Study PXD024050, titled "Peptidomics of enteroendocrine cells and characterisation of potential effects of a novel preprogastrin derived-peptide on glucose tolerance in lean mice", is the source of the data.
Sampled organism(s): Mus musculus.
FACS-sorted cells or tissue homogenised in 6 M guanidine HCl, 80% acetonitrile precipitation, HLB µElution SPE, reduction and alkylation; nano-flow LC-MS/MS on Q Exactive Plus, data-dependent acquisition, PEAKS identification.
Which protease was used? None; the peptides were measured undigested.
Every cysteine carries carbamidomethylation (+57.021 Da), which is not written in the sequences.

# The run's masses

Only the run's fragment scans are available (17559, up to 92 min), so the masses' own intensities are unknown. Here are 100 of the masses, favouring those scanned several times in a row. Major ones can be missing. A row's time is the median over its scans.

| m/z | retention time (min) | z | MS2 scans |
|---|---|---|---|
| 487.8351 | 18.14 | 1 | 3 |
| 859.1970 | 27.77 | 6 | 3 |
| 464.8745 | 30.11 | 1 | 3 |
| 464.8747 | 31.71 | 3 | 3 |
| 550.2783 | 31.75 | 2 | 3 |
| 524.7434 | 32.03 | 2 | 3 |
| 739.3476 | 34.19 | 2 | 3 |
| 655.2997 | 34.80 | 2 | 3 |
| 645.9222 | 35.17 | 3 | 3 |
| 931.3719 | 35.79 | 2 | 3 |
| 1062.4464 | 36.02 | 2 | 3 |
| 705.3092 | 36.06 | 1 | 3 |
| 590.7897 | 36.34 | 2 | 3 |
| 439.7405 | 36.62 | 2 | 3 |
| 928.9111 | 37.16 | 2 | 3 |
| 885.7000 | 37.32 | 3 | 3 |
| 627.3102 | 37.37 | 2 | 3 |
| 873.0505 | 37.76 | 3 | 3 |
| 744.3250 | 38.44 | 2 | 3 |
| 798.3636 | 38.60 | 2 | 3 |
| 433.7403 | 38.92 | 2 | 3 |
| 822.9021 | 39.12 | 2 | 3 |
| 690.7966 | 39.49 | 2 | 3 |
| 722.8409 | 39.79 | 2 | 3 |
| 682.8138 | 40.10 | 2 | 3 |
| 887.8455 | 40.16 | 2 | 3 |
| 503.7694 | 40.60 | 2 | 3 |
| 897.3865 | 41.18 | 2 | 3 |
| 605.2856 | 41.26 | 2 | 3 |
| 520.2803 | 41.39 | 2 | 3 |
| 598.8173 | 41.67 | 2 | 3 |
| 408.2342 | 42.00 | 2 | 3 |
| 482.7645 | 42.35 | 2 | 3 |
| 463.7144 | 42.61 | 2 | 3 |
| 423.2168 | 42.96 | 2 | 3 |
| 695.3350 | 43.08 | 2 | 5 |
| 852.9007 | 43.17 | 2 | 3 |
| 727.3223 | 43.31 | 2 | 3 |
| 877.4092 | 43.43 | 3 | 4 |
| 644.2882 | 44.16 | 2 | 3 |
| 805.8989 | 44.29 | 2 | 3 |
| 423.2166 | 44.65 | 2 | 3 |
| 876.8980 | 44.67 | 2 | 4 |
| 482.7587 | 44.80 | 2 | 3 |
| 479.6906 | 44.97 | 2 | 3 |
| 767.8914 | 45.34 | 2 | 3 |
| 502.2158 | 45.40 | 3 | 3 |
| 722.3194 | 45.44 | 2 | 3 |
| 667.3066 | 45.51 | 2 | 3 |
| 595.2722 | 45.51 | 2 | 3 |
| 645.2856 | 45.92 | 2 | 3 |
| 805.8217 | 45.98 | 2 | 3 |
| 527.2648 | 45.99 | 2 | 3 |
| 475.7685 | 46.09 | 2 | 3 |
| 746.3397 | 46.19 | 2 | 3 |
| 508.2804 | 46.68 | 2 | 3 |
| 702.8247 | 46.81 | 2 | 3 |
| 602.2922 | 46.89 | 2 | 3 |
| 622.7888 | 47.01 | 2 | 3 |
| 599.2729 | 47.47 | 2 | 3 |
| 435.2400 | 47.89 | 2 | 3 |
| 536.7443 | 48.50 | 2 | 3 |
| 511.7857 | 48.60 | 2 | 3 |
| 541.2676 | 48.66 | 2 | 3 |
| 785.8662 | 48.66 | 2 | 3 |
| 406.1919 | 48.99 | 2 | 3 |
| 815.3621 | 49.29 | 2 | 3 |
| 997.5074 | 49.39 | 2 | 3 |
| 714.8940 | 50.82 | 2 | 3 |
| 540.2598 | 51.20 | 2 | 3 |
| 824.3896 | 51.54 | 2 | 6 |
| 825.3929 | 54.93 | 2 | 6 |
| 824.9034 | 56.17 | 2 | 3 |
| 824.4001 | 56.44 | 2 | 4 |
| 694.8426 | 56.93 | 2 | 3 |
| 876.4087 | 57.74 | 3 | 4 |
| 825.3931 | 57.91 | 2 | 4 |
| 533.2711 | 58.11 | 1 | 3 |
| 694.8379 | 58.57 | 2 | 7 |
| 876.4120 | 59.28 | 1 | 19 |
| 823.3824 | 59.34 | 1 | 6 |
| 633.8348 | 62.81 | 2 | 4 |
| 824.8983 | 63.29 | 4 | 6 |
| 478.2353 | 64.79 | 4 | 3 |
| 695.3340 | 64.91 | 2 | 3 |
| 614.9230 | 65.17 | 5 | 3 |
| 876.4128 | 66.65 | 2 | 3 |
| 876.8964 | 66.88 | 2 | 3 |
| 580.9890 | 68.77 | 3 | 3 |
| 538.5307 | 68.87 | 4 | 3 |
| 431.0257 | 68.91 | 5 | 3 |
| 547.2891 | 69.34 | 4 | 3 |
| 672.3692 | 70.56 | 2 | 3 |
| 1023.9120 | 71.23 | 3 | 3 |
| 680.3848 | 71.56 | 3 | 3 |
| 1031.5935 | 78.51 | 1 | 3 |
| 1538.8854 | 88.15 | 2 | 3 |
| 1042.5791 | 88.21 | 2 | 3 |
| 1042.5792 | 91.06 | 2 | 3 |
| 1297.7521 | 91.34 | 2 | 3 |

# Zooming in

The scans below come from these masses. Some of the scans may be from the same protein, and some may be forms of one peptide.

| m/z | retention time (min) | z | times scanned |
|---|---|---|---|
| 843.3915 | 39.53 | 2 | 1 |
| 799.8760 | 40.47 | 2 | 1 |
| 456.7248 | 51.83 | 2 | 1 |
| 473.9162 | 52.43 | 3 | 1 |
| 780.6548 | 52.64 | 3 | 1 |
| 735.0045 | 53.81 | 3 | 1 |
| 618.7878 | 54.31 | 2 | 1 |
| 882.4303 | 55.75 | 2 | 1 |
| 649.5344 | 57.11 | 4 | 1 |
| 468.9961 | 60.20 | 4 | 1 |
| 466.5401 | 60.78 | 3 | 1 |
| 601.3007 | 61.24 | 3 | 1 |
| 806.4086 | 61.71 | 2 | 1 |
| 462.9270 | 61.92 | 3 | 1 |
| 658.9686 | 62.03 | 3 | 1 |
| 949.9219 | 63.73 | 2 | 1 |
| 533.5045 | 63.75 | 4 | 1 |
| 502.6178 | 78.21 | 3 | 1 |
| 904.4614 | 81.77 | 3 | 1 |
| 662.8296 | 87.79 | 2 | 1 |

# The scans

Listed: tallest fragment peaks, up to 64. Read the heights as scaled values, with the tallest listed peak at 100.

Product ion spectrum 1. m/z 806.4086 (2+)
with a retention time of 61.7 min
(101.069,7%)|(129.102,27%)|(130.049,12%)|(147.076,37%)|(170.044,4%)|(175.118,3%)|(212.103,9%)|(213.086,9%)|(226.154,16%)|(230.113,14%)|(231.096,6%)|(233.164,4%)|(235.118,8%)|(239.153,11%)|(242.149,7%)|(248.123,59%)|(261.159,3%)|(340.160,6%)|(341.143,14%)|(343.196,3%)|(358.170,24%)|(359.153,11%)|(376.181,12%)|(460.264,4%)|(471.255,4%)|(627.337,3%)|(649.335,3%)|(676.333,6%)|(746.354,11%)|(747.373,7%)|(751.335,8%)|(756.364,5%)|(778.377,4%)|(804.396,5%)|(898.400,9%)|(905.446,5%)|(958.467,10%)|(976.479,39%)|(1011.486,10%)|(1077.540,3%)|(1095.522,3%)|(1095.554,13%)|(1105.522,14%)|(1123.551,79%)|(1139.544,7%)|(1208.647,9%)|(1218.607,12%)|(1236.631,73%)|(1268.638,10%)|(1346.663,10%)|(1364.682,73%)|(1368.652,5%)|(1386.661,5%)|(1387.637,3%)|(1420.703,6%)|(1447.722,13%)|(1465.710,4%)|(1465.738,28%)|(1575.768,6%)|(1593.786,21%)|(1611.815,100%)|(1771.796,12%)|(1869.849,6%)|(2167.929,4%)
Identified fragments:
| m/z | ion |
|---|---|
| 147.076 | y1 +Q |
| 248.123 | y2 +T |
| 376.181 | y3 +Q |
| 1386.661 | y13 |
| 226.154 | b2 +PK |
| 460.264 | b4 +PH |
| 676.333 | b6 +SE |
| 747.373 | b7 +A |
| 804.396 | b8 +G |
| 905.446 | b9 +T |
| 976.479 | b10 +A |
| 1123.551 | b11 +F |
| 1236.631 | b12 +I |
| 1364.682 | b13 +Q |
| 1465.738 | b14 +T |
| 130.049 | y1-17 |
| 230.113 | y2-18 |
| 231.096 | y2-17 |
| 358.170 | y3-18 |
| 359.153 | y3-17 |
| 471.255 | y4-18 |
| 1368.652 | y13-18 |
| 958.467 | b10-18 |
| 1447.722 | b14-18 |
| 1095.554 | a11 |
| 1611.815 | p |
| 233.164 | FI-28 internal |
| 235.118 | PH internal |
| 242.149 | IQ internal |
| 261.159 | FI internal |
| 343.196 | IQT internal |
Sequences that fit: {"PKPHSEAGTAFIQTQ": "almost certain"}

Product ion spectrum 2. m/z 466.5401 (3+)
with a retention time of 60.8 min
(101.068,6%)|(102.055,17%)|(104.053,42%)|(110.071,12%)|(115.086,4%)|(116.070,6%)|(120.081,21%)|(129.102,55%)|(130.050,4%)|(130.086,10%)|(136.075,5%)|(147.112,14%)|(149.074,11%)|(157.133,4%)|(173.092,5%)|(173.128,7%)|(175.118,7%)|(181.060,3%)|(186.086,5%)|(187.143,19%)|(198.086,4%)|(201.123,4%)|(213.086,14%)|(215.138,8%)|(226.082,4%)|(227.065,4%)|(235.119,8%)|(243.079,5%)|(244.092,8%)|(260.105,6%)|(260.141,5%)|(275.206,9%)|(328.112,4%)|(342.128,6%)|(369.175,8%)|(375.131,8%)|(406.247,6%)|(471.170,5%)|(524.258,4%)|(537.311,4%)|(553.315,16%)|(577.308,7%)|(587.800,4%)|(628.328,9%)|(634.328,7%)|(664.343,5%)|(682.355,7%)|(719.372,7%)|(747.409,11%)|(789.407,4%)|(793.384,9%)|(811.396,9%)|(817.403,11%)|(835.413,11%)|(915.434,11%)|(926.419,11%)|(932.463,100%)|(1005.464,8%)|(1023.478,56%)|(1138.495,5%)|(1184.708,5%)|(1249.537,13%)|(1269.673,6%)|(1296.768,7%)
Identified fragments:
| m/z | ion |
|---|---|
| 147.112 | y1 +K |
| 275.206 | y2 +K |
| 406.247 | y3 +M |
| 553.315 | y4 +F |
| 682.355 | y5 +E |
| 811.396 | y6 +E |
| 926.419 | y7 +D |
| 1023.478 | y8 +P |
| 1138.495 | y9 +D |
| 260.105 | b2 +MQ |
| 375.131 | b3 +D |
| 129.102 | y1-18 |
| 130.086 | y1-17 |
| 664.343 | y5-18 |
| 793.384 | y6-18 |
| 1005.464 | y8-18 |
| 1249.537 | y10-17 |
| 243.079 | b2-17 |
| 328.112 | DPD internal |
| 342.128 | PDE internal |
| 471.170 | PDEE internal |
| 102.055 | immonium E |
| 104.053 | immonium M |
| 120.081 | immonium F |
Sequences that fit: {"MQDPDEEFMKK": "almost certain"}

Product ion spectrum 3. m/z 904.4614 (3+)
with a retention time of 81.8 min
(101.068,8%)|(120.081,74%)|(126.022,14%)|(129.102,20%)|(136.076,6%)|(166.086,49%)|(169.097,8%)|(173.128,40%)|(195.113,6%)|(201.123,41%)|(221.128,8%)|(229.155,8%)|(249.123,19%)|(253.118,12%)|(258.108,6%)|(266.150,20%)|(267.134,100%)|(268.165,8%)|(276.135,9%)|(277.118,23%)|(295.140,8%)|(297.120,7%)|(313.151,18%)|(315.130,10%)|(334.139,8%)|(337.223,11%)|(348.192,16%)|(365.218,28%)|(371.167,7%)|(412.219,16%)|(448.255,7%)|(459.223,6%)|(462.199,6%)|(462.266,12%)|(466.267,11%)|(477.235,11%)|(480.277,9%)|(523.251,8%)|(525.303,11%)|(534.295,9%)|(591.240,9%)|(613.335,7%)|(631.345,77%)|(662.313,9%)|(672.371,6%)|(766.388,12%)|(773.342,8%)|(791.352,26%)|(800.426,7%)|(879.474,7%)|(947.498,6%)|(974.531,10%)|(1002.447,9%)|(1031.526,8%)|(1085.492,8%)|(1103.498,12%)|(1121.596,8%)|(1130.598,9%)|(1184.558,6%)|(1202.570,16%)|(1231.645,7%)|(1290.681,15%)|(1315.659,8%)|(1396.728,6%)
Identified fragments:
| m/z | ion |
|---|---|
| 166.086 | y1 +F |
| 267.134 | y2 +T |
| 534.295 | y5 +PAV |
| 631.345 | y6 +P |
| 974.531 | y9 +KTN |
| 1121.596 | y10 +F |
| 1396.728 | y12 +FQ |
| 201.123 | b2 +SI |
| 348.192 | b3 +F |
| 477.235 | b4 +E |
| 662.313 | b6 +GQ |
| 791.352 | b7 +E |
| 1103.498 | b10 +PSQ |
| 1202.570 | b11 +V |
| 1315.659 | b12 +I |
| 249.123 | y2-18 |
| 613.335 | y6-18 |
| 1231.645 | y11-18 |
| 459.223 | b4-18 |
| 773.342 | b7-18 |
| 1085.492 | b10-18 |
| 1184.558 | b11-18 |
| 173.128 | a2 |
| 169.097 | PA internal |
| 195.113 | PP internal |
| 258.108 | QE internal |
| 266.150 | PPA internal |
| 268.165 | PAV internal |
| 276.135 | FQ internal |
| 277.118 | FE internal |
| 295.140 | PSQ-18 internal |
| 297.120 | EGQ-18 internal |
| 313.151 | PSQ internal |
| 315.130 | EGQ internal |
| 334.139 | FEG internal |
| 365.218 | PPAV internal |
| 412.219 | PSQV internal |
| 462.199 | FEGQ internal |
| 466.267 | PPAVT internal |
| 525.303 | PSQVI internal |
| 672.371 | PSQVIF internal |
| 120.081 | immonium F |
Sequences that fit: {"SIFEGQEPSQVIFQFKTNPPAVTF": "almost certain"}

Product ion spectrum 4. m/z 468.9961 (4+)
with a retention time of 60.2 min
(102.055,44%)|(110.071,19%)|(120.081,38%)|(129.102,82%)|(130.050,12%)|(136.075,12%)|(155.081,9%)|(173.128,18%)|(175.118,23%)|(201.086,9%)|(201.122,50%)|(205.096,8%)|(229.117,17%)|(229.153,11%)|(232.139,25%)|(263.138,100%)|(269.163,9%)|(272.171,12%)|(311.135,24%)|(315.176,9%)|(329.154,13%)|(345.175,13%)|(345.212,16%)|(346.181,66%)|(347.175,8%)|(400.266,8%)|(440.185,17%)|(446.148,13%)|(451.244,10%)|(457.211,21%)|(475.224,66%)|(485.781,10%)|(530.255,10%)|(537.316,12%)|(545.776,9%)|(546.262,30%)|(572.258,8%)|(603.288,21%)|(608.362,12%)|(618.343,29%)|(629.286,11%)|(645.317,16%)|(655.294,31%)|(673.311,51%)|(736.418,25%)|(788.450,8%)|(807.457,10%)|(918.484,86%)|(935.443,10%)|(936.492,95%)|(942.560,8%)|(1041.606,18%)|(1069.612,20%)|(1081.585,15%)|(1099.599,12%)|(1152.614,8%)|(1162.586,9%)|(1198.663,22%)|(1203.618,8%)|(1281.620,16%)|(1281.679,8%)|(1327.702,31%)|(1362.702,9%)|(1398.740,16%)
Identified fragments:
| m/z | ion |
|---|---|
| 175.118 | y1 +R |
| 232.139 | y2 +G |
| 346.181 | y3 +N |
| 475.224 | y4 +E |
| 546.262 | y5 +A |
| 229.117 | b2 +DL |
| 485.781 | b8(2+) |
| 1069.612 | b9 +V |
| 1198.663 | b10 +E |
| 1327.702 | b11 +E |
| 1398.740 | b12 +A |
| 329.154 | y3-17 |
| 457.211 | y4-18 |
| 201.122 | a2 |
| 102.055 | immonium E |
Sequences that fit: {"DLKEKKEVVEEAENGR": "almost certain"}

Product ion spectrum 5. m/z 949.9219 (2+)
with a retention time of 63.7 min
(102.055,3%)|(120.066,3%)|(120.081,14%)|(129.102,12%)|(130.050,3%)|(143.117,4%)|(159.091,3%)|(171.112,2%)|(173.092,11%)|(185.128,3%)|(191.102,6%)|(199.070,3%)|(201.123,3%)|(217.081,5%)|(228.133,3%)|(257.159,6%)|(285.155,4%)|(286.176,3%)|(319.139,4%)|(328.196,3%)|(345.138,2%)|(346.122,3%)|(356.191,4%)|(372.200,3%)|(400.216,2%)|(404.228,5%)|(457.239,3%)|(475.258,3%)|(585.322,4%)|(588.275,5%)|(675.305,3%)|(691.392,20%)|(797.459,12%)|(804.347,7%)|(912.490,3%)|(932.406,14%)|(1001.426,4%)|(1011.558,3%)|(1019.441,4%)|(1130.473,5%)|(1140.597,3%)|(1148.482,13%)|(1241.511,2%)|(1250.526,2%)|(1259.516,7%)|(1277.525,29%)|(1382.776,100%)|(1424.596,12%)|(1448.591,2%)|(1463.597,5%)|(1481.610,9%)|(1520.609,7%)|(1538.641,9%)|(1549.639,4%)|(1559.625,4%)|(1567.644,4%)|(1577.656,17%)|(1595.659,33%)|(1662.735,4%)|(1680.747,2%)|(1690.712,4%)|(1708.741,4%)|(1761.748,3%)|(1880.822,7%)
Identified fragments:
| m/z | ion |
|---|---|
| 120.066 | y1 +T |
| 191.102 | y2 +A |
| 372.200 | b3 +KGW |
| 588.275 | b5 +SE |
| 675.305 | b6 +S |
| 804.347 | b7 +E |
| 932.406 | b8 +Q |
| 1019.441 | b9 +S |
| 1148.482 | b10 +E |
| 1277.525 | b11 +E |
| 1424.596 | b12 +F |
| 1481.610 | b13 +G |
| 1538.641 | b14 +G |
| 1595.659 | b15 +G |
| 1708.741 | b16 +I |
| 102.055 | y1-18 |
| 173.092 | y2-18 |
| 286.176 | y3-18 |
| 400.216 | y5-18 |
| 457.239 | y6-18 |
| 1001.426 | b9-18 |
| 1130.473 | b10-18 |
| 1259.516 | b11-18 |
| 1463.597 | b13-18 |
| 1520.609 | b14-18 |
| 1577.656 | b15-18 |
| 1690.712 | b16-18 |
| 1761.748 | b17-18 |
| 1680.747 | a16 |
| 143.117 | GI-28 internal |
| 171.112 | GI internal |
| 185.128 | IA internal |
| 199.070 | SE-18 internal |
| 217.081 | SE internal |
| 228.133 | GGI internal |
| 285.155 | GGGI internal |
| 319.139 | FGGG internal |
| 345.138 | SEQ internal |
| 346.122 | ESE internal |
| 120.081 | immonium F |
| 159.091 | immonium W |
Sequences that fit: {"KGWSESEQSEEFGGGIAT": "almost certain"}

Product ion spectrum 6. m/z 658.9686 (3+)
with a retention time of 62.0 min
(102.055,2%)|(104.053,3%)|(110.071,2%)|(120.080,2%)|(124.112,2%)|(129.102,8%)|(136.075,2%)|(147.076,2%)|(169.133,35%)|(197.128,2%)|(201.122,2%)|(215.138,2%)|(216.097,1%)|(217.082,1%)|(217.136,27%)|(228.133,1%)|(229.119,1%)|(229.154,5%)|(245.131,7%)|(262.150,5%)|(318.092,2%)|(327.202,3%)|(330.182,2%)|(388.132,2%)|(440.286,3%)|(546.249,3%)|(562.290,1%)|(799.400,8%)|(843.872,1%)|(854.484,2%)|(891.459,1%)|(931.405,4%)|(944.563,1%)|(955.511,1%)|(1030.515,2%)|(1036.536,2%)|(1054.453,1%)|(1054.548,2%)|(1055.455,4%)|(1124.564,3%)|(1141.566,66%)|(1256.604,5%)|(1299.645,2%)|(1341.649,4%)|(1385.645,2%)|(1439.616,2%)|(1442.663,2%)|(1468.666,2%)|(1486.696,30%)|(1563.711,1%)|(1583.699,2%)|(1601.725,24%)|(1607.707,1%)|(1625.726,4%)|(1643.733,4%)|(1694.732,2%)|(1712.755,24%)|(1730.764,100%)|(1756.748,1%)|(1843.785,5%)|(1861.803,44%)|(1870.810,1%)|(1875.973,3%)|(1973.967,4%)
Identified fragments:
| m/z | ion |
|---|---|
| 546.249 | y6 |
| 799.400 | y8 +PR |
| 1256.604 | y11 +DWR |
| 1385.645 | y12 +E |
| 1486.696 | y13 +T |
| 1601.725 | y14 +D |
| 1730.764 | y15 +E |
| 1861.803 | y16 +M |
| 931.405 | y16(2+) |
| 245.131 | b2 +LM |
| 216.097 | y2-18 |
| 217.082 | y2-17 |
| 1124.564 | y10-17 |
| 562.290 | y10-18(2+) |
| 1712.755 | y15-18 |
| 1843.785 | y16-18 |
| 217.136 | a2 |
| 102.055 | immonium E |
| 104.053 | immonium M |
Sequences that fit: {"LMEDTEDWRPRPGTGQS": "almost certain"}

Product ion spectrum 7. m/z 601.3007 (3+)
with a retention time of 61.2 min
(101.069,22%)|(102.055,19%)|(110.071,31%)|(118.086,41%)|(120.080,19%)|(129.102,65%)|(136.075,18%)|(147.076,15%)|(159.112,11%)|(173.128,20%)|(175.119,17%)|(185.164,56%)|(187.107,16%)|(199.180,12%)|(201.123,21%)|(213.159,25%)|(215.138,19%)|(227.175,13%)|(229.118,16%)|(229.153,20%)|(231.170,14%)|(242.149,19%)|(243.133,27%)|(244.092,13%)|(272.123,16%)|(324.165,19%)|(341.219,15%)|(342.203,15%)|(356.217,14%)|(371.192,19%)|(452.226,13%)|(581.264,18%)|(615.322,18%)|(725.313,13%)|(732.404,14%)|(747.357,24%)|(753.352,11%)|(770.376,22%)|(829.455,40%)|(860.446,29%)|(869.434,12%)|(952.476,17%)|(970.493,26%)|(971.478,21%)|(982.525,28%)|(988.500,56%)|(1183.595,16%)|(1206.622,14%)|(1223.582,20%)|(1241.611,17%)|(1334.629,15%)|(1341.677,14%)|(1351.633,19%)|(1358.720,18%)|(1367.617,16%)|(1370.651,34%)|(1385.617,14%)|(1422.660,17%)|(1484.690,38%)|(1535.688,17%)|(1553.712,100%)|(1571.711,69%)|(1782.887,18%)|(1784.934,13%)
Identified fragments:
| m/z | ion |
|---|---|
| 118.086 | y1 +V |
| 231.170 | y2 +L |
| 187.107 | b2 +SV |
| 324.165 | b3 +H |
| 452.226 | b4 +Q |
| 581.264 | b5 +E |
| 725.313 | b7 +GS |
| 952.476 | b9 +KV |
| 1241.611 | b12 +STT |
| 1370.651 | b13 +E |
| 1484.690 | b14 +N |
| 1571.711 | b15 +S |
| 213.159 | y2-18 |
| 1223.582 | b12-18 |
| 1553.712 | b15-18 |
| 159.112 | a2 |
| 101.069 | immonium Q |
| 102.055 | immonium E |
| 110.071 | immonium H |
Sequences that fit: {"SVHQEGSKVSTTENSLV": "almost certain"}

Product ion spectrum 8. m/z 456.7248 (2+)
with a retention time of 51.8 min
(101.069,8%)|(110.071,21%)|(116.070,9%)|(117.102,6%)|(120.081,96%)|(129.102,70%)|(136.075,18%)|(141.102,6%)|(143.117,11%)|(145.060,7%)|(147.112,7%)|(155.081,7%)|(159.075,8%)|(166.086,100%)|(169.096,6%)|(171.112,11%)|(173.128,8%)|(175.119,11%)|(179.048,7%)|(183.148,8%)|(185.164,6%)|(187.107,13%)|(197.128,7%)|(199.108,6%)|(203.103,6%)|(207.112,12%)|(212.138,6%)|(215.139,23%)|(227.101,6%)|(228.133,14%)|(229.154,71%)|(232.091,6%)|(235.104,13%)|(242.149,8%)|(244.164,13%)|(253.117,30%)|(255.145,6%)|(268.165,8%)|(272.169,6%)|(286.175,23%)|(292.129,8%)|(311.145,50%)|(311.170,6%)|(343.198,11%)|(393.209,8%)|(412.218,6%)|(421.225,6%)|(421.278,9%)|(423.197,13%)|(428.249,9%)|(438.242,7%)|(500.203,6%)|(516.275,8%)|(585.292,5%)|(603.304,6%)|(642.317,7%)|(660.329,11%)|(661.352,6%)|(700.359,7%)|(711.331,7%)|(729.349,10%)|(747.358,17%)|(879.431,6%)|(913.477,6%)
Identified fragments: no ion series assigned
Sequences that fit: no peptide assigned

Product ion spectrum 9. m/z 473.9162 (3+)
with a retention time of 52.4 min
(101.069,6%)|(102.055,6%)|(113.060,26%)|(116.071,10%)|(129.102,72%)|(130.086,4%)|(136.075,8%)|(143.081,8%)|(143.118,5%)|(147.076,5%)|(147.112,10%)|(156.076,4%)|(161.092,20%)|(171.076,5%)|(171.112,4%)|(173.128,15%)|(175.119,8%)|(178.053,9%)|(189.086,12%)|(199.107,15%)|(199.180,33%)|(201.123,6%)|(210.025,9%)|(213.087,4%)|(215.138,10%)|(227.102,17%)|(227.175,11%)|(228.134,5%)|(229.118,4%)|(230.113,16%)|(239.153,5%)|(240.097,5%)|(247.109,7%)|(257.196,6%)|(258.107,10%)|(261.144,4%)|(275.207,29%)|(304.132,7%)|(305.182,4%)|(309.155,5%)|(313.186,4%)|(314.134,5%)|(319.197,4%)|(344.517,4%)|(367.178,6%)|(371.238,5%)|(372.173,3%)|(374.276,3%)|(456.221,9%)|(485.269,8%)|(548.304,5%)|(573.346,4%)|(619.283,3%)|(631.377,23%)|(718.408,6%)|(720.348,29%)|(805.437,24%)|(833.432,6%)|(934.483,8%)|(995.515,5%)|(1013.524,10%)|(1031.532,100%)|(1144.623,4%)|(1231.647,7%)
Identified fragments:
| m/z | ion |
|---|---|
| 147.112 | y1 +K |
| 319.197 | y3 +TA |
| 631.377 | y6 +PSK |
| 718.408 | y7 +S |
| 805.437 | y8 +S |
| 934.483 | y9 +E |
| 1031.532 | y10 +P |
| 1144.623 | y11 +L |
| 1231.647 | y12 +S |
| 189.086 | b2 +TS |
| 129.102 | y1-18 |
| 130.086 | y1-17 |
| 201.123 | y2-17 |
| 1013.524 | y10-18 |
| 171.076 | b2-18 |
| 258.107 | b3-18 |
| 161.092 | a2 |
| 313.186 | PSK internal |
| 314.134 | PES internal |
| 485.269 | PSKTA internal |
| 102.055 | immonium E |
Sequences that fit: {"TSSLPESSPSKTAK": "almost certain"}

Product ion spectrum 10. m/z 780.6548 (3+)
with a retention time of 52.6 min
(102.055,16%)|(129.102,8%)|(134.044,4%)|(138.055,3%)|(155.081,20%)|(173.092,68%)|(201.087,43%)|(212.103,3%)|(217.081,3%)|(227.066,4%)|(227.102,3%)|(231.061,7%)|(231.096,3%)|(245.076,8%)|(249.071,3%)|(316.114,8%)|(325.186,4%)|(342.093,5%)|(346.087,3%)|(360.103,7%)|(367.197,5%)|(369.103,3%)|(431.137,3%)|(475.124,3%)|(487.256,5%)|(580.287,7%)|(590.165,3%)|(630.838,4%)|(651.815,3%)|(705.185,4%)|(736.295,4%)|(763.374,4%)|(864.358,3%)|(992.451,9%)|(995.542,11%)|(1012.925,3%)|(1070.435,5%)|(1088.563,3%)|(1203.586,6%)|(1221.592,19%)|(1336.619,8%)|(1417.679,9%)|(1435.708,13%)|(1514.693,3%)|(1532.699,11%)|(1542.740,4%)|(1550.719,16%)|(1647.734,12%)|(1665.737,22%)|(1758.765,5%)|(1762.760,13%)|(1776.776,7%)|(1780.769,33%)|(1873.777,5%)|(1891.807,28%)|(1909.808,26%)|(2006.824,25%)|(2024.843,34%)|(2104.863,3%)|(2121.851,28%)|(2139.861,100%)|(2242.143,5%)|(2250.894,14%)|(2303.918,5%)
Identified fragments:
| m/z | ion |
|---|---|
| 134.044 | y1 +D |
| 249.071 | y2 +D |
| 736.295 | y6 |
| 864.358 | y7 +Q |
| 992.451 | y8 +K |
| 1221.592 | y10 +TK |
| 1336.619 | y11 +D |
| 1550.719 | y13 +DV |
| 1665.737 | y14 +D |
| 1780.769 | y15 +D |
| 1909.808 | y16 +E |
| 2024.843 | y17 +D |
| 1012.925 | y17(2+) |
| 2139.861 | y18 +D |
| 1070.435 | y18(2+) |
| 201.087 | b2 +AE |
| 316.114 | b3 +D |
| 431.137 | b4 +D |
| 231.061 | y2-18 |
| 360.103 | y3-18 |
| 1203.586 | y10-18 |
| 1417.679 | y12-18 |
| 1532.699 | y13-18 |
| 1647.734 | y14-18 |
| 1762.760 | y15-18 |
| 1891.807 | y16-18 |
| 2006.824 | y17-18 |
| 2121.851 | y18-18 |
| 2250.894 | y19-18 |
| 173.092 | a2 |
| 217.081 | DT internal |
| 227.066 | ED-18 internal |
| 231.096 | TE internal |
| 245.076 | ED internal |
| 346.087 | DDD internal |
| 102.055 | immonium E |
Sequences that fit: {"AEDDEDDDVDTKKQKTEEDD": "almost certain"}

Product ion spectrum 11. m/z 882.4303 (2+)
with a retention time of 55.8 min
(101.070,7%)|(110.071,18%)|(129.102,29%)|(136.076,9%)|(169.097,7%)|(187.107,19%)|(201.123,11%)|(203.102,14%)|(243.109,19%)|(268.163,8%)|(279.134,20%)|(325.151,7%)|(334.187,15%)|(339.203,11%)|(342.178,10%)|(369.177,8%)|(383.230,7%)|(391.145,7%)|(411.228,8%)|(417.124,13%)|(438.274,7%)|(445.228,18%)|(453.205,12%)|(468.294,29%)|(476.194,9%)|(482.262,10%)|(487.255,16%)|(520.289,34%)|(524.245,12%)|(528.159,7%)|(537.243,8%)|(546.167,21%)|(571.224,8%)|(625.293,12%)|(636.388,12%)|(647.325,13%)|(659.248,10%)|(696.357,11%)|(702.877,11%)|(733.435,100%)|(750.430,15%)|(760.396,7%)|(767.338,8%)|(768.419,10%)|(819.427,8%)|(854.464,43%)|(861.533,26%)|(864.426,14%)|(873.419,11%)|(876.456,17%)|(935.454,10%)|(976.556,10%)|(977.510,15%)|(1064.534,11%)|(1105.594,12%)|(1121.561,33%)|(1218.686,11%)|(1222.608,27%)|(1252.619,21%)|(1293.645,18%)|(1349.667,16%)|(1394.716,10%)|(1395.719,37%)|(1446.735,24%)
Identified fragments:
| m/z | ion |
|---|---|
| 187.107 | y2 +PA |
| 520.289 | y5 +PVH |
| 819.427 | y8 +GLE |
| 876.456 | y9 +G |
| 977.510 | y10 +T |
| 1064.534 | y11 +S |
| 1121.561 | y12 +G |
| 1222.608 | y13 +T |
| 1293.645 | y14 +A |
| 647.325 | y14(2+) |
| 169.097 | y2-18 |
| 325.151 | b4-18 |
| 453.205 | b5-18 |
| 524.245 | b6-18 |
| 625.293 | b7-18 |
| 201.123 | a2 |
| 873.419 | p-18(2+) |
| 243.109 | GGQ internal |
| 334.187 | PVH internal |
| 342.178 | VGGQ internal |
| 101.070 | immonium Q |
| 110.071 | immonium H |
Sequences that fit: {"EVGGQATGSTGGLEPVHPA": "almost certain"}

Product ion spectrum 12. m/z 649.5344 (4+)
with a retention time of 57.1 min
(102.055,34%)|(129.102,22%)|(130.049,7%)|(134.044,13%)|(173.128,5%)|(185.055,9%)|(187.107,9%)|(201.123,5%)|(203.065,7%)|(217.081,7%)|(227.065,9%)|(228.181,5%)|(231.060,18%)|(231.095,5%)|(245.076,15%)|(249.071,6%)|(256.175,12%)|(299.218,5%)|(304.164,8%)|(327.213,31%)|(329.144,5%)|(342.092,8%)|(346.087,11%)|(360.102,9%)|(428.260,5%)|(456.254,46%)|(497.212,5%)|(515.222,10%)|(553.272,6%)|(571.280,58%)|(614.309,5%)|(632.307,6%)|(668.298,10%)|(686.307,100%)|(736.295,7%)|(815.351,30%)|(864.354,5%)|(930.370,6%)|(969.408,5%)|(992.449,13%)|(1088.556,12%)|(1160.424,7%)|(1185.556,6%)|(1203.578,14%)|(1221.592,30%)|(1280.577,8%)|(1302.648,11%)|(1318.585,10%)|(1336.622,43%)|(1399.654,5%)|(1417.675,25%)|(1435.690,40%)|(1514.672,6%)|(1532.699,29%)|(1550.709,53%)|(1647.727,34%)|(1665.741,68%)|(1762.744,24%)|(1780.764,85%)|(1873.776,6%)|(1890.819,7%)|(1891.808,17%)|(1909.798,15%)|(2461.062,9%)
Relative to scan 10, this peptide measures about 255.17 Da heavier. The peaks in common include scan 10's y7, y8, y10, y11, y13, y14, y15 and y16. Moved by the same mass: scan 10's b2 to 456.254 (b4 here), b3 to 571.280 (b5 here), b4 to 686.307 (b6 here).
Identified fragments:
| m/z | ion |
|---|---|
| 134.044 | y1 +D |
| 249.071 | y2 +D |
| 736.295 | y6 |
| 864.354 | y7 +Q |
| 992.449 | y8 +K |
| 1221.592 | y10 +TK |
| 1336.622 | y11 +D |
| 1435.690 | y12 +V |
| 1550.709 | y13 +D |
| 1665.741 | y14 +D |
| 1780.764 | y15 +D |
| 1909.798 | y16 +E |
| 256.175 | b2 +RV |
| 327.213 | b3 +A |
| 456.254 | b4 +E |
| 571.280 | b5 +D |
| 686.307 | b6 +D |
| 815.351 | b7 +E |
| 930.370 | b8 +D |
| 1160.424 | b10 +DD |
| 231.060 | y2-18 |
| 360.102 | y3-18 |
| 1203.578 | y10-18 |
| 1417.675 | y12-18 |
| 1532.699 | y13-18 |
| 1647.727 | y14-18 |
| 1762.744 | y15-18 |
| 1891.808 | y16-18 |
| 553.272 | b5-18 |
| 668.298 | b6-18 |
| 228.181 | a2 |
| 299.218 | a3 |
| 428.260 | a4 |
| 217.081 | DT internal |
| 227.065 | ED-18 internal |
| 231.095 | TE internal |
| 245.076 | ED internal |
| 346.087 | DDD internal |
| 102.055 | immonium E |
Sequences that fit: {"RVAEDDEDDDVDTKKQKTEEDD": "almost certain"}

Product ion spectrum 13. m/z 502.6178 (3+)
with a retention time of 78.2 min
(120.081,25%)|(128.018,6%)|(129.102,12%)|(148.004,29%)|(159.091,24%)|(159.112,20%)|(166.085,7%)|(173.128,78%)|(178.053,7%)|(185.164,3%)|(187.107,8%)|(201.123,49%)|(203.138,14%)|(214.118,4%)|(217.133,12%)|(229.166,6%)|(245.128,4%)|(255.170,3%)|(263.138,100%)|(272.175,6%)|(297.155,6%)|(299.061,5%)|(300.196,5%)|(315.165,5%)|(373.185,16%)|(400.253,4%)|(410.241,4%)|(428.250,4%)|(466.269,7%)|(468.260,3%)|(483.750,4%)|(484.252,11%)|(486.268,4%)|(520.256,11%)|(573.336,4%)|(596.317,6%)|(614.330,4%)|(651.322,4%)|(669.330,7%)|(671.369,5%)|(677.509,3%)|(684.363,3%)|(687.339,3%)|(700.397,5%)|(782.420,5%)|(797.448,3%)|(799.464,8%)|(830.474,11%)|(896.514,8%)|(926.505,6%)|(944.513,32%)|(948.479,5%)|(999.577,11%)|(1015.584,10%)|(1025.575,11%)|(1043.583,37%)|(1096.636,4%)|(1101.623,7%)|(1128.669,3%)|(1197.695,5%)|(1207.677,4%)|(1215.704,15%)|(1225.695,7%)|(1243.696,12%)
Identified fragments:
| m/z | ion |
|---|---|
| 166.085 | y1 +F |
| 263.138 | y2 +P |
| 201.123 | b2 +SL |
| 671.369 | b6 |
| 799.464 | b7 +K |
| 999.577 | b9 +LS |
| 1096.636 | b10 +P |
| 1243.696 | b11 +F |
| 245.128 | y2-18 |
| 1225.695 | b11-18 |
| 173.128 | a2 |
| 1215.704 | a11 |
| 214.118 | VN internal |
| 120.081 | immonium F |
Sequences that fit: {"SLVNKEKLSPFPF": "almost certain"}

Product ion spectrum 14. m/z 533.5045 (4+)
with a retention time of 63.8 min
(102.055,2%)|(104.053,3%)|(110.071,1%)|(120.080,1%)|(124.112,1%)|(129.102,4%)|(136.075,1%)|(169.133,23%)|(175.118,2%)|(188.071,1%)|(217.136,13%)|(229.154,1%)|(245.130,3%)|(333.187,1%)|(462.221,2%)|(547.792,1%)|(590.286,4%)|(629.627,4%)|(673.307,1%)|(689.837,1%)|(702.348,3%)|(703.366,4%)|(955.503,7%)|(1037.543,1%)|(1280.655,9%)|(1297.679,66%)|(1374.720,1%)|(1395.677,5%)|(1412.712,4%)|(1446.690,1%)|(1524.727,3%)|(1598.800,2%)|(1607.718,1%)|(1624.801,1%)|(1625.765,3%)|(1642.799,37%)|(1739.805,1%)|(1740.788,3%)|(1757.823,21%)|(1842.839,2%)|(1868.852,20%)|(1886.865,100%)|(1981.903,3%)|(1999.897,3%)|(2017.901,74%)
Compared with scan 6, the neutral mass is about 156.10 Da heavier. Recurring here: scan 6's b2. Shifted by that mass: that scan's y6 to 702.348 (y7 here), y8 to 955.503 (y9 here), y11 to 1412.712 (y12 here), y13 to 1642.799 (y14 here), y14 to 1757.823 (y15 here).
Identified fragments:
| m/z | ion |
|---|---|
| 175.118 | y1 +R |
| 702.348 | y7 |
| 955.503 | y9 +PR |
| 1297.679 | y11 +WR |
| 1412.712 | y12 +D |
| 1642.799 | y14 +TE |
| 1757.823 | y15 +D |
| 1886.865 | y16 +E |
| 629.627 | y16(3+) |
| 2017.901 | y17 +M |
| 673.307 | y17(3+) |
| 245.130 | b2 +LM |
| 547.792 | y10-17(2+) |
| 1280.655 | y11-17 |
| 1395.677 | y12-17 |
| 1524.727 | y13-17 |
| 1625.765 | y14-17 |
| 1739.805 | y15-18 |
| 1740.788 | y15-17 |
| 1868.852 | y16-18 |
| 1999.897 | y17-18 |
| 217.136 | a2 |
| 102.055 | immonium E |
| 104.053 | immonium M |
Sequences that fit: {"LMEDTEDWRPRPGTGQSR": "almost certain"}

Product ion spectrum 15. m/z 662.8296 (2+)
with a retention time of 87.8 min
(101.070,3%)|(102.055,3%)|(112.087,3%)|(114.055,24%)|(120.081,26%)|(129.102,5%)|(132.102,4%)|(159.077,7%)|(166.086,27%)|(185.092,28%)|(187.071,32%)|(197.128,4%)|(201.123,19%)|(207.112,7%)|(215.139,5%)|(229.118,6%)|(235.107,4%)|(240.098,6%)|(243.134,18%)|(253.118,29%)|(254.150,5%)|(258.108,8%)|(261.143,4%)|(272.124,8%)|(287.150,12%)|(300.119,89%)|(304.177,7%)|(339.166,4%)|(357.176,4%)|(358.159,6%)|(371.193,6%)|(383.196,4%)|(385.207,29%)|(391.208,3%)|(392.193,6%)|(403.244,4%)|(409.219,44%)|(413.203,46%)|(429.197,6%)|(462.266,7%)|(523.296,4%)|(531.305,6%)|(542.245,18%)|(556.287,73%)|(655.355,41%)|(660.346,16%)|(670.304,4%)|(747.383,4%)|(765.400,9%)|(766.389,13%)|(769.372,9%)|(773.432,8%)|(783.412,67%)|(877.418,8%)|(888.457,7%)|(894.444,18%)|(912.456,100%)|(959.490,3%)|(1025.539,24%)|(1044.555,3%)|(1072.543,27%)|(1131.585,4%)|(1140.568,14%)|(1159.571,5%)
Identified fragments:
| m/z | ion |
|---|---|
| 166.086 | y1 +F |
| 253.118 | y2 +S |
| 409.219 | y3 +R |
| 556.287 | y4 +F |
| 655.355 | y5 +V |
| 783.412 | y6 +Q |
| 912.456 | y7 +E |
| 1025.539 | y8 +I |
| 1140.568 | y9 +D |
| 114.055 | b1 +[Acetyl]-A |
| 185.092 | b2 +A |
| 300.119 | b3 +D |
| 413.203 | b4 +I |
| 542.245 | b5 +E |
| 670.304 | b6 +Q |
| 769.372 | b7 +V |
| 1072.543 | b9 +FR |
| 1159.571 | b10 +S |
| 235.107 | y2-18 |
| 391.208 | y3-18 |
| 392.193 | y3-17 |
| 765.400 | y6-18 |
| 766.389 | y6-17 |
| 894.444 | y7-18 |
| 272.124 | a3 |
| 385.207 | a4 |
| 1131.585 | a10 |
| 159.077 | AD-28 internal |
| 187.071 | AD internal |
| 201.123 | DI-28 internal |
| 215.139 | IE-28 internal |
| 229.118 | DI internal |
| 240.098 | EQ-18 internal |
| 243.134 | IE internal |
| 258.108 | EQ internal |
| 304.177 | FR internal |
| 339.166 | EQV-18 internal |
| 357.176 | EQV internal |
| 358.159 | DIE internal |
| 371.193 | IEQ internal |
| 403.244 | VFR internal |
| 429.197 | ADIE internal |
| 531.305 | QVFR internal |
| 101.070 | immonium Q |
| 102.055 | immonium E |
| 112.087 | immonium R-17 |
| 120.081 | immonium F |
Sequences that fit: {"[Acetyl]-AADIEQVFRSF": "almost certain"}

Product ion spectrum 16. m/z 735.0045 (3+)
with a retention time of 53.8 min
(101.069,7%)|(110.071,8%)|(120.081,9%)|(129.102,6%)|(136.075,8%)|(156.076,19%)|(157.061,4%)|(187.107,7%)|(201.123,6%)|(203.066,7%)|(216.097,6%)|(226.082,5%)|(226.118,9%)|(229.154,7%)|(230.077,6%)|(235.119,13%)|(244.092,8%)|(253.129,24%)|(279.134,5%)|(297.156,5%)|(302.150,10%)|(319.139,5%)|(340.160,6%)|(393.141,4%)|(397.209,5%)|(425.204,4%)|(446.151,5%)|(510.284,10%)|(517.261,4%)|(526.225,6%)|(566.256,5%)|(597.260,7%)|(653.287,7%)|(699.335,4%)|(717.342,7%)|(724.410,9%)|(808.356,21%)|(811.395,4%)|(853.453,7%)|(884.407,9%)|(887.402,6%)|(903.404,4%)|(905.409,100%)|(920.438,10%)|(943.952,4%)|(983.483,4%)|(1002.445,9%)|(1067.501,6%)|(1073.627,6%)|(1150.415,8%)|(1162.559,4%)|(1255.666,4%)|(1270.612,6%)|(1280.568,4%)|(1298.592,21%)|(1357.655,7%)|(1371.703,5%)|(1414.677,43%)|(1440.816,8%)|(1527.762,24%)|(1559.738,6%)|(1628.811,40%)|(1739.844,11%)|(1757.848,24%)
Identified fragments:
| m/z | ion |
|---|---|
| 156.076 | y1 +H |
| 253.129 | y2 +P |
| 340.160 | y3 +S |
| 526.225 | y5 +GE |
| 597.260 | y6 +A |
| 808.356 | y8 +PN |
| 905.409 | y9 +P |
| 1357.655 | y13 |
| 1414.677 | y14 +G |
| 1527.762 | y15 +L |
| 1628.811 | y16 +T |
| 1757.848 | y17 +E |
| 943.952 | y18(2+) +E |
| 203.066 | b2 +SD |
| 446.151 | b4 +NE |
| 1002.445 | b9 |
| 1298.592 | b12 +PAQ |
| 235.119 | y2-18 |
| 887.402 | y9-18 |
| 699.335 | y14-17(2+) |
| 1739.844 | y17-18 |
| 216.097 | NE-28 internal |
| 226.082 | NE-18 internal |
| 226.118 | QP internal |
| 230.077 | DN internal |
| 244.092 | NE internal |
| 297.156 | PAQ internal |
| 566.256 | PPNAGE internal |
| 101.069 | immonium Q |
| 110.071 | immonium H |
Sequences that fit: {"SDNEETLGRPAQPPNAGESPH": "almost certain"}

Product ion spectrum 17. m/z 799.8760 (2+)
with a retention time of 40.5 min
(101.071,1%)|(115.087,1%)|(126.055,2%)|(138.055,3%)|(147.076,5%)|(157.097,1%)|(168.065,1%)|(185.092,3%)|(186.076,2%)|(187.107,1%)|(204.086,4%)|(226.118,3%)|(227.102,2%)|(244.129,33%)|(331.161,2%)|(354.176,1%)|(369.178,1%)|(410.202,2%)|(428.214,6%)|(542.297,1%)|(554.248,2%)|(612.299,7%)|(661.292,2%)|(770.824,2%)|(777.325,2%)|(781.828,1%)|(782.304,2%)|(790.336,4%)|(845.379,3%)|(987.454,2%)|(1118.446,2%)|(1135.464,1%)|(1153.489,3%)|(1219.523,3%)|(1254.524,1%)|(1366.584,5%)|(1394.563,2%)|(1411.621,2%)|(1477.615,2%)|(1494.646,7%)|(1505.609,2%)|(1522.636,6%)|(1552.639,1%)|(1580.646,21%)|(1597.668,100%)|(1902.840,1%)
Identified fragments:
| m/z | ion |
|---|---|
| 147.076 | y1 +Q |
| 244.129 | y2 +P |
| 331.161 | y3 +S |
| 428.214 | y4 +P |
| 612.299 | y6 +PS |
| 987.454 | b10 |
| 226.118 | y2-18 |
| 227.102 | y2-17 |
| 410.202 | y4-18 |
| 115.087 | a2 |
| 369.178 | PSPS internal |
| 661.292 | PQGSYQ internal |
| 101.071 | immonium Q |
Sequences that fit: {"AAPSPQGSYQPSPSPQ": "highly likely"}

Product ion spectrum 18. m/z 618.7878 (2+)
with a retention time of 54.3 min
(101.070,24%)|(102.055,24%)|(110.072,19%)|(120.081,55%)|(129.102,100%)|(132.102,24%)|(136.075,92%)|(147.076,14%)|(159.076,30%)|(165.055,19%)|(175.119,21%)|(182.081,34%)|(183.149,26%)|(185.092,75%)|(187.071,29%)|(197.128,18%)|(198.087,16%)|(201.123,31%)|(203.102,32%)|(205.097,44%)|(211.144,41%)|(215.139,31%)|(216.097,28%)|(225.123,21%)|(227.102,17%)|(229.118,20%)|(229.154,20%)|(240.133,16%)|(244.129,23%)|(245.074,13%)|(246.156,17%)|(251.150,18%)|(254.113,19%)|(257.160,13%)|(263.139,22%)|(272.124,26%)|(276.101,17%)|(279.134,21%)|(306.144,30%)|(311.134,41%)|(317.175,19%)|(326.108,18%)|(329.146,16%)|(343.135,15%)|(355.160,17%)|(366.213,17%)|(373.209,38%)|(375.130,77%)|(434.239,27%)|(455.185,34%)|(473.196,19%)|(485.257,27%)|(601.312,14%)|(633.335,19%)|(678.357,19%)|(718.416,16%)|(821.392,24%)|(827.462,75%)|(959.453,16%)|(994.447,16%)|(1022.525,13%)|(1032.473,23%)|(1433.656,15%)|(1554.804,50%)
Identified fragments:
| m/z | ion |
|---|---|
| 205.097 | y1 +W |
| 306.144 | y2 +T |
| 434.239 | y3 +K |
| 633.335 | y5 +AQ |
| 821.392 | y7 +GM |
| 185.092 | b2 +[Acetyl]-AA |
| 272.124 | b3 +S |
| 329.146 | b4 +G |
| 473.196 | b6 +SG |
| 1032.473 | b11 |
| 254.113 | b3-18 |
| 311.134 | b4-18 |
| 455.185 | b6-18 |
| 244.129 | a3 |
| 198.087 | ASG-18 internal |
| 216.097 | ASG internal |
| 276.101 | SGM internal |
| 101.070 | immonium Q |
Sequences that fit: {"[Acetyl]-AASGSGMAQKTW": "almost certain"}

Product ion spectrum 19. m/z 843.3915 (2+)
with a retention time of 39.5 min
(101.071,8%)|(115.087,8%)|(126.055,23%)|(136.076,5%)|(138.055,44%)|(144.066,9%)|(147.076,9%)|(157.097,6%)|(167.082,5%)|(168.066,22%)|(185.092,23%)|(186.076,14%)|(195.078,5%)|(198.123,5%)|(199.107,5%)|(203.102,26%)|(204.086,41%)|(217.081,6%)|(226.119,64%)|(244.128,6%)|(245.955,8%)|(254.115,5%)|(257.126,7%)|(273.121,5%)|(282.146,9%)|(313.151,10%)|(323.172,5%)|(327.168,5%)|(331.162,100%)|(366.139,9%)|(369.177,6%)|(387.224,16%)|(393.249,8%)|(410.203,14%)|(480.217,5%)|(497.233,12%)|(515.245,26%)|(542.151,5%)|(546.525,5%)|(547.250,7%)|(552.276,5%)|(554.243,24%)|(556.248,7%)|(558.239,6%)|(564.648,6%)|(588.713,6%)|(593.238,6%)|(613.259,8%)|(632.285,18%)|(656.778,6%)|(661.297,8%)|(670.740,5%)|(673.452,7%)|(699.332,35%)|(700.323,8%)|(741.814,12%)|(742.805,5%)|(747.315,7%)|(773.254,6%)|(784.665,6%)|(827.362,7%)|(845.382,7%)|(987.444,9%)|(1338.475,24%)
Relative to scan 17, the neutral mass is about 87.03 Da heavier. The peaks in common include scan 17's b10. Shifted by that mass: that scan's y2 to 331.162 (y3 here), y4 to 515.245 (y5 here), y6 to 699.332 (y7 here).
Identified fragments:
| m/z | ion |
|---|---|
| 331.162 | y3 +PQS |
| 515.245 | y5 +PS |
| 699.332 | y7 +PS |
| 327.168 | b4 |
| 552.276 | b6 +PQ |
| 987.444 | b10 |
| 217.081 | y2-17 |
| 313.151 | y3-18 |
| 497.233 | y5-18 |
| 115.087 | a2 |
| 273.121 | QGS internal |
| 282.146 | PSP internal |
| 369.177 | PSPS internal |
| 410.203 | PSPQ internal |
| 661.297 | PQGSYQ internal |
| 101.071 | immonium Q |
| 136.076 | immonium Y |
Sequences that fit: {"AAPSPQGSYQPSPSPQS": "highly likely"}

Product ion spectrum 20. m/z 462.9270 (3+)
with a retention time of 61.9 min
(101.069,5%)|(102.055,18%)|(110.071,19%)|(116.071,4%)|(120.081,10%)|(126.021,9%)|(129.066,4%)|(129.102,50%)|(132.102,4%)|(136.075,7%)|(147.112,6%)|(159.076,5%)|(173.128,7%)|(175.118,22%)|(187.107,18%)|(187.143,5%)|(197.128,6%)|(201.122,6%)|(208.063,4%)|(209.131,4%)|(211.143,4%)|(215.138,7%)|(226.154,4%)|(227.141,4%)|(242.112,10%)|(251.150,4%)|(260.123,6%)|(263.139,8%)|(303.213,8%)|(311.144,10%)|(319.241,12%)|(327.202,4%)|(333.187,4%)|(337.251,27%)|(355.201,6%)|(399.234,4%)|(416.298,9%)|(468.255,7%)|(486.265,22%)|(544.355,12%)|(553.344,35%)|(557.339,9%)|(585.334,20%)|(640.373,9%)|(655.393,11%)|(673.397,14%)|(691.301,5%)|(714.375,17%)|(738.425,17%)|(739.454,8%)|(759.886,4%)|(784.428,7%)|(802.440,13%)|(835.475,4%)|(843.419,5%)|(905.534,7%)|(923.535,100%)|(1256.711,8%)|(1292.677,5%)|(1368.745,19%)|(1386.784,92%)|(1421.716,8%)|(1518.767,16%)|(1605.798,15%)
Identified fragments:
| m/z | ion |
|---|---|
| 175.118 | y1 +R |
| 303.213 | y2 +K |
| 416.298 | y3 +I |
| 544.355 | y4 +Q |
| 673.397 | y5 +E |
| 802.440 | y6 +E |
| 399.234 | b3 +REL |
| 486.265 | b4 +S |
| 585.334 | b5 +V |
| 714.375 | b6 +E |
| 843.419 | b7 +E |
| 655.393 | y5-18 |
| 784.428 | y6-18 |
| 468.255 | b4-18 |
| 557.339 | a5 |
| 101.069 | immonium Q |
| 102.055 | immonium E |
Sequences that fit: {"RELSVEEQIKR": "almost certain"}

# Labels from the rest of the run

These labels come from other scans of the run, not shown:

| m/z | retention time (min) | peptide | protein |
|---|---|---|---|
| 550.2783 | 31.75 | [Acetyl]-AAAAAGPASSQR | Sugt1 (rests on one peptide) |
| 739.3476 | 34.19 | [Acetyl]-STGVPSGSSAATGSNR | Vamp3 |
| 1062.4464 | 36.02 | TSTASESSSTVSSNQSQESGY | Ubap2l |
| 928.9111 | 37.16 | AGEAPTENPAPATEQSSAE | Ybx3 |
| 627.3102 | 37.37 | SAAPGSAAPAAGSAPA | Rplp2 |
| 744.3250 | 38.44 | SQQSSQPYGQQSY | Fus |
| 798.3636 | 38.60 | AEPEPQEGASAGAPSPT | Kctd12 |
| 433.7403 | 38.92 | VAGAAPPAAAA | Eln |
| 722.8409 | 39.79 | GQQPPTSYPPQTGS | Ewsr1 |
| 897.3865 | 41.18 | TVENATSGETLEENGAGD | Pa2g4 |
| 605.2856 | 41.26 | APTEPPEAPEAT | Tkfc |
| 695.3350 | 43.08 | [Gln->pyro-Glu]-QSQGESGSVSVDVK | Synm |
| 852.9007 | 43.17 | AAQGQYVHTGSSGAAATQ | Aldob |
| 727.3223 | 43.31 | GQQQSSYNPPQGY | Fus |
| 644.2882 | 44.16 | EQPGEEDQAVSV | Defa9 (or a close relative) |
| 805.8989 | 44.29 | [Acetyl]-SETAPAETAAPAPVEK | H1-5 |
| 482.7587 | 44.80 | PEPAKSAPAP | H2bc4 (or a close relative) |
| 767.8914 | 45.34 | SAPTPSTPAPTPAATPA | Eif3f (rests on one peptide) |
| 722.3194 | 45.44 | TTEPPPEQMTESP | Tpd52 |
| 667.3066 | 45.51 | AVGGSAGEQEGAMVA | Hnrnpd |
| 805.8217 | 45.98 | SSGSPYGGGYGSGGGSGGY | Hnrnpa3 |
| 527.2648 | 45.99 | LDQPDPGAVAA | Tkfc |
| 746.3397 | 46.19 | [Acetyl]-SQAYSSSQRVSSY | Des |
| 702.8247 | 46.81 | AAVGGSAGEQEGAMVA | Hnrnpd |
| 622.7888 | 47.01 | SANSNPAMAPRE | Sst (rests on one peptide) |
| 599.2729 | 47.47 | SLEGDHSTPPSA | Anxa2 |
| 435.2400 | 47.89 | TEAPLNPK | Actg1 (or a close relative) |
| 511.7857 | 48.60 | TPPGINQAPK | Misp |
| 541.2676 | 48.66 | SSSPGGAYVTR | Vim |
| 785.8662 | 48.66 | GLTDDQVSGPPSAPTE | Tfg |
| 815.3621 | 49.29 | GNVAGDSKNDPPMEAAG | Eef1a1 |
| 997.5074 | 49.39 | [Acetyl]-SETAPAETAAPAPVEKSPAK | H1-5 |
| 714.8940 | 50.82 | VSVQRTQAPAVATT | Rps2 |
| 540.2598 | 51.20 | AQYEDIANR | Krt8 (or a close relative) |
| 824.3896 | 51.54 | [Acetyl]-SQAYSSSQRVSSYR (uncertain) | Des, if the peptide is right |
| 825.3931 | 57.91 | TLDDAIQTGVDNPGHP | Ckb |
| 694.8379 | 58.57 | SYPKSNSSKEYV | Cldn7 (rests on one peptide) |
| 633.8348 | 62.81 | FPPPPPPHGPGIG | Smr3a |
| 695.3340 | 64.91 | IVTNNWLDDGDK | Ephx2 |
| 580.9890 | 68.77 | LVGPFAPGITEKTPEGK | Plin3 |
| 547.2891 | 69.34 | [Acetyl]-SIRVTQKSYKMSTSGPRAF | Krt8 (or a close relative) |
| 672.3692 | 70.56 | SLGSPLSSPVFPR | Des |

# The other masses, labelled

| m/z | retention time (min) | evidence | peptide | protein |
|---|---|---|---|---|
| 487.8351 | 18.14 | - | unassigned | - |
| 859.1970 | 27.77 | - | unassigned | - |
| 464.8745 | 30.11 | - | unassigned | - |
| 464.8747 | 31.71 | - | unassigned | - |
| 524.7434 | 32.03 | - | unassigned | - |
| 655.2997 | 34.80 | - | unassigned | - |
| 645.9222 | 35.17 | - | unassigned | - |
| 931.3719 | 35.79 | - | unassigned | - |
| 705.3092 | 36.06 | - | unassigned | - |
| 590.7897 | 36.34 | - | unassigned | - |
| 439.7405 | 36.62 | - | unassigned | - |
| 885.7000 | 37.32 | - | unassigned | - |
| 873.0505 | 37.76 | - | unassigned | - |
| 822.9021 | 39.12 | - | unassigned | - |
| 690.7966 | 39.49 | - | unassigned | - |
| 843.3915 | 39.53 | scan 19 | AAPSPQGSYQPSPSPQS | Supt5h |
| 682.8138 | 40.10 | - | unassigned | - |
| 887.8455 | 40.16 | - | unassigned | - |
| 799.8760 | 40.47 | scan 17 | AAPSPQGSYQPSPSPQ | Supt5h |
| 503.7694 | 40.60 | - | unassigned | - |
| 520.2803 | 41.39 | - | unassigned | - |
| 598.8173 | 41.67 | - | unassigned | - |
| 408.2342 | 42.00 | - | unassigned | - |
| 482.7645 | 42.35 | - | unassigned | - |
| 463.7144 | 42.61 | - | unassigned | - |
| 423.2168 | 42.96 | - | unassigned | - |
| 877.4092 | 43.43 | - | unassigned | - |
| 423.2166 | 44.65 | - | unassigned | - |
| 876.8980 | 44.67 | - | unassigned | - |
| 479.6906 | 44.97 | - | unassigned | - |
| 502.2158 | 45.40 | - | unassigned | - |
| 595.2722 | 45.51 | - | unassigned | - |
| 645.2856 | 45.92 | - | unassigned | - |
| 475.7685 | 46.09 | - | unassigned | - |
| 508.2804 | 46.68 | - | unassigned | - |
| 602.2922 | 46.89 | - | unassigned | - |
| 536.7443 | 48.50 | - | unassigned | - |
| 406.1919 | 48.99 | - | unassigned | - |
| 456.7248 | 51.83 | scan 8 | unassigned | - |
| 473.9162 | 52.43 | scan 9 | TSSLPESSPSKTAK | Lima1 |
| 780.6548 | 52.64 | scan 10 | AEDDEDDDVDTKKQKTEEDD | Ptma |
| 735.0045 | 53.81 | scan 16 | SDNEETLGRPAQPPNAGESPH | Lima1 |
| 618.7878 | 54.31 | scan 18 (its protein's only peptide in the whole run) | [Acetyl]-AASGSGMAQKTW | Cops5 (rests on one peptide) |
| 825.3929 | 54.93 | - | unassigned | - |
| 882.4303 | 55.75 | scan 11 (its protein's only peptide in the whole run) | EVGGQATGSTGGLEPVHPA | Irf2bp2 (rests on one peptide) |
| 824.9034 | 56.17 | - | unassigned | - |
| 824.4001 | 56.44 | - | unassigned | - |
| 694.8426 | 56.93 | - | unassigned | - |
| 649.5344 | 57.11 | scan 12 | RVAEDDEDDDVDTKKQKTEEDD | Ptma |
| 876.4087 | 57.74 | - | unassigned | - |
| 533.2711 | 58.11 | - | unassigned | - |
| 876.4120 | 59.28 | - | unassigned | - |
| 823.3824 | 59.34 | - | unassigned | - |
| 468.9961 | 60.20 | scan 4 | DLKEKKEVVEEAENGR | Ptma |
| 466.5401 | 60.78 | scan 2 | MQDPDEEFMKK | Pdlim7 |
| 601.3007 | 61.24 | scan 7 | SVHQEGSKVSTTENSLV | Lima1 |
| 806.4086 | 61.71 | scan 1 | PKPHSEAGTAFIQTQ | Pkm |
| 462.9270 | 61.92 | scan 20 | RELSVEEQIKR | Lima1 |
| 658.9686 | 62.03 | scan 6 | LMEDTEDWRPRPGTGQS | Pdlim7 |
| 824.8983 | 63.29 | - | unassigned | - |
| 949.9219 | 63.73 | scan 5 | KGWSESEQSEEFGGGIAT | Lima1 |
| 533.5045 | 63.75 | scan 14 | LMEDTEDWRPRPGTGQSR | Pdlim7 |
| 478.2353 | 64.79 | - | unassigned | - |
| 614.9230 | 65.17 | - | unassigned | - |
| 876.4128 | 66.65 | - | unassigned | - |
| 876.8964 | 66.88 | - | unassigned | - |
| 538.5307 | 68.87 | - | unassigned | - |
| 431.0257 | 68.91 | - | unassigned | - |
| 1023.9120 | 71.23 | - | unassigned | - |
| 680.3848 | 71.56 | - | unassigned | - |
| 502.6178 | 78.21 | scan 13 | SLVNKEKLSPFPF | Cdh17 |
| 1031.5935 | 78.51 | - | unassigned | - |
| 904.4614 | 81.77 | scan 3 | SIFEGQEPSQVIFQFKTNPPAVTF | Cdh17 |
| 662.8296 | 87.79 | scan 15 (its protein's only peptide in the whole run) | [Acetyl]-AADIEQVFRSF | Son (rests on one peptide) |
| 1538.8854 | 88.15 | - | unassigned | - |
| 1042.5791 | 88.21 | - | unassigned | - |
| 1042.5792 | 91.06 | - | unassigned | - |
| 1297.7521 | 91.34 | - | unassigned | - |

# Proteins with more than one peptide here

- Scans 2, 6 and 14: 3 peptides of PDZ and LIM domain protein 7 (Pdlim7, Q3TJD7). These scans cover residues 148-165 and 179-189 of its 457 residues.
- Scans 3 and 13: 2 peptides of Cadherin-17 (Cdh17, Q9R100). These scans cover residues 36-59 and 271-283 of its 827 residues.
- Scans 4, 10 and 12: 3 peptides of Prothymosin alpha (Ptma, P26350). These scans cover residues 16-31 and 90-111 of its 111 residues.
- Scans 5, 7, 9, 16 and 20: 5 peptides of LIM domain and actin-binding protein 1 (Lima1, Q9ERG0). These scans cover residues 315-331, 365-378, 467-487, 612-629 and 732-742 of its 753 residues.
- Scans 17 and 19: 2 peptides of Transcription elongation factor SPT5 (Supt5h, O55201). These scans cover residues 888-904 of its 1082 residues.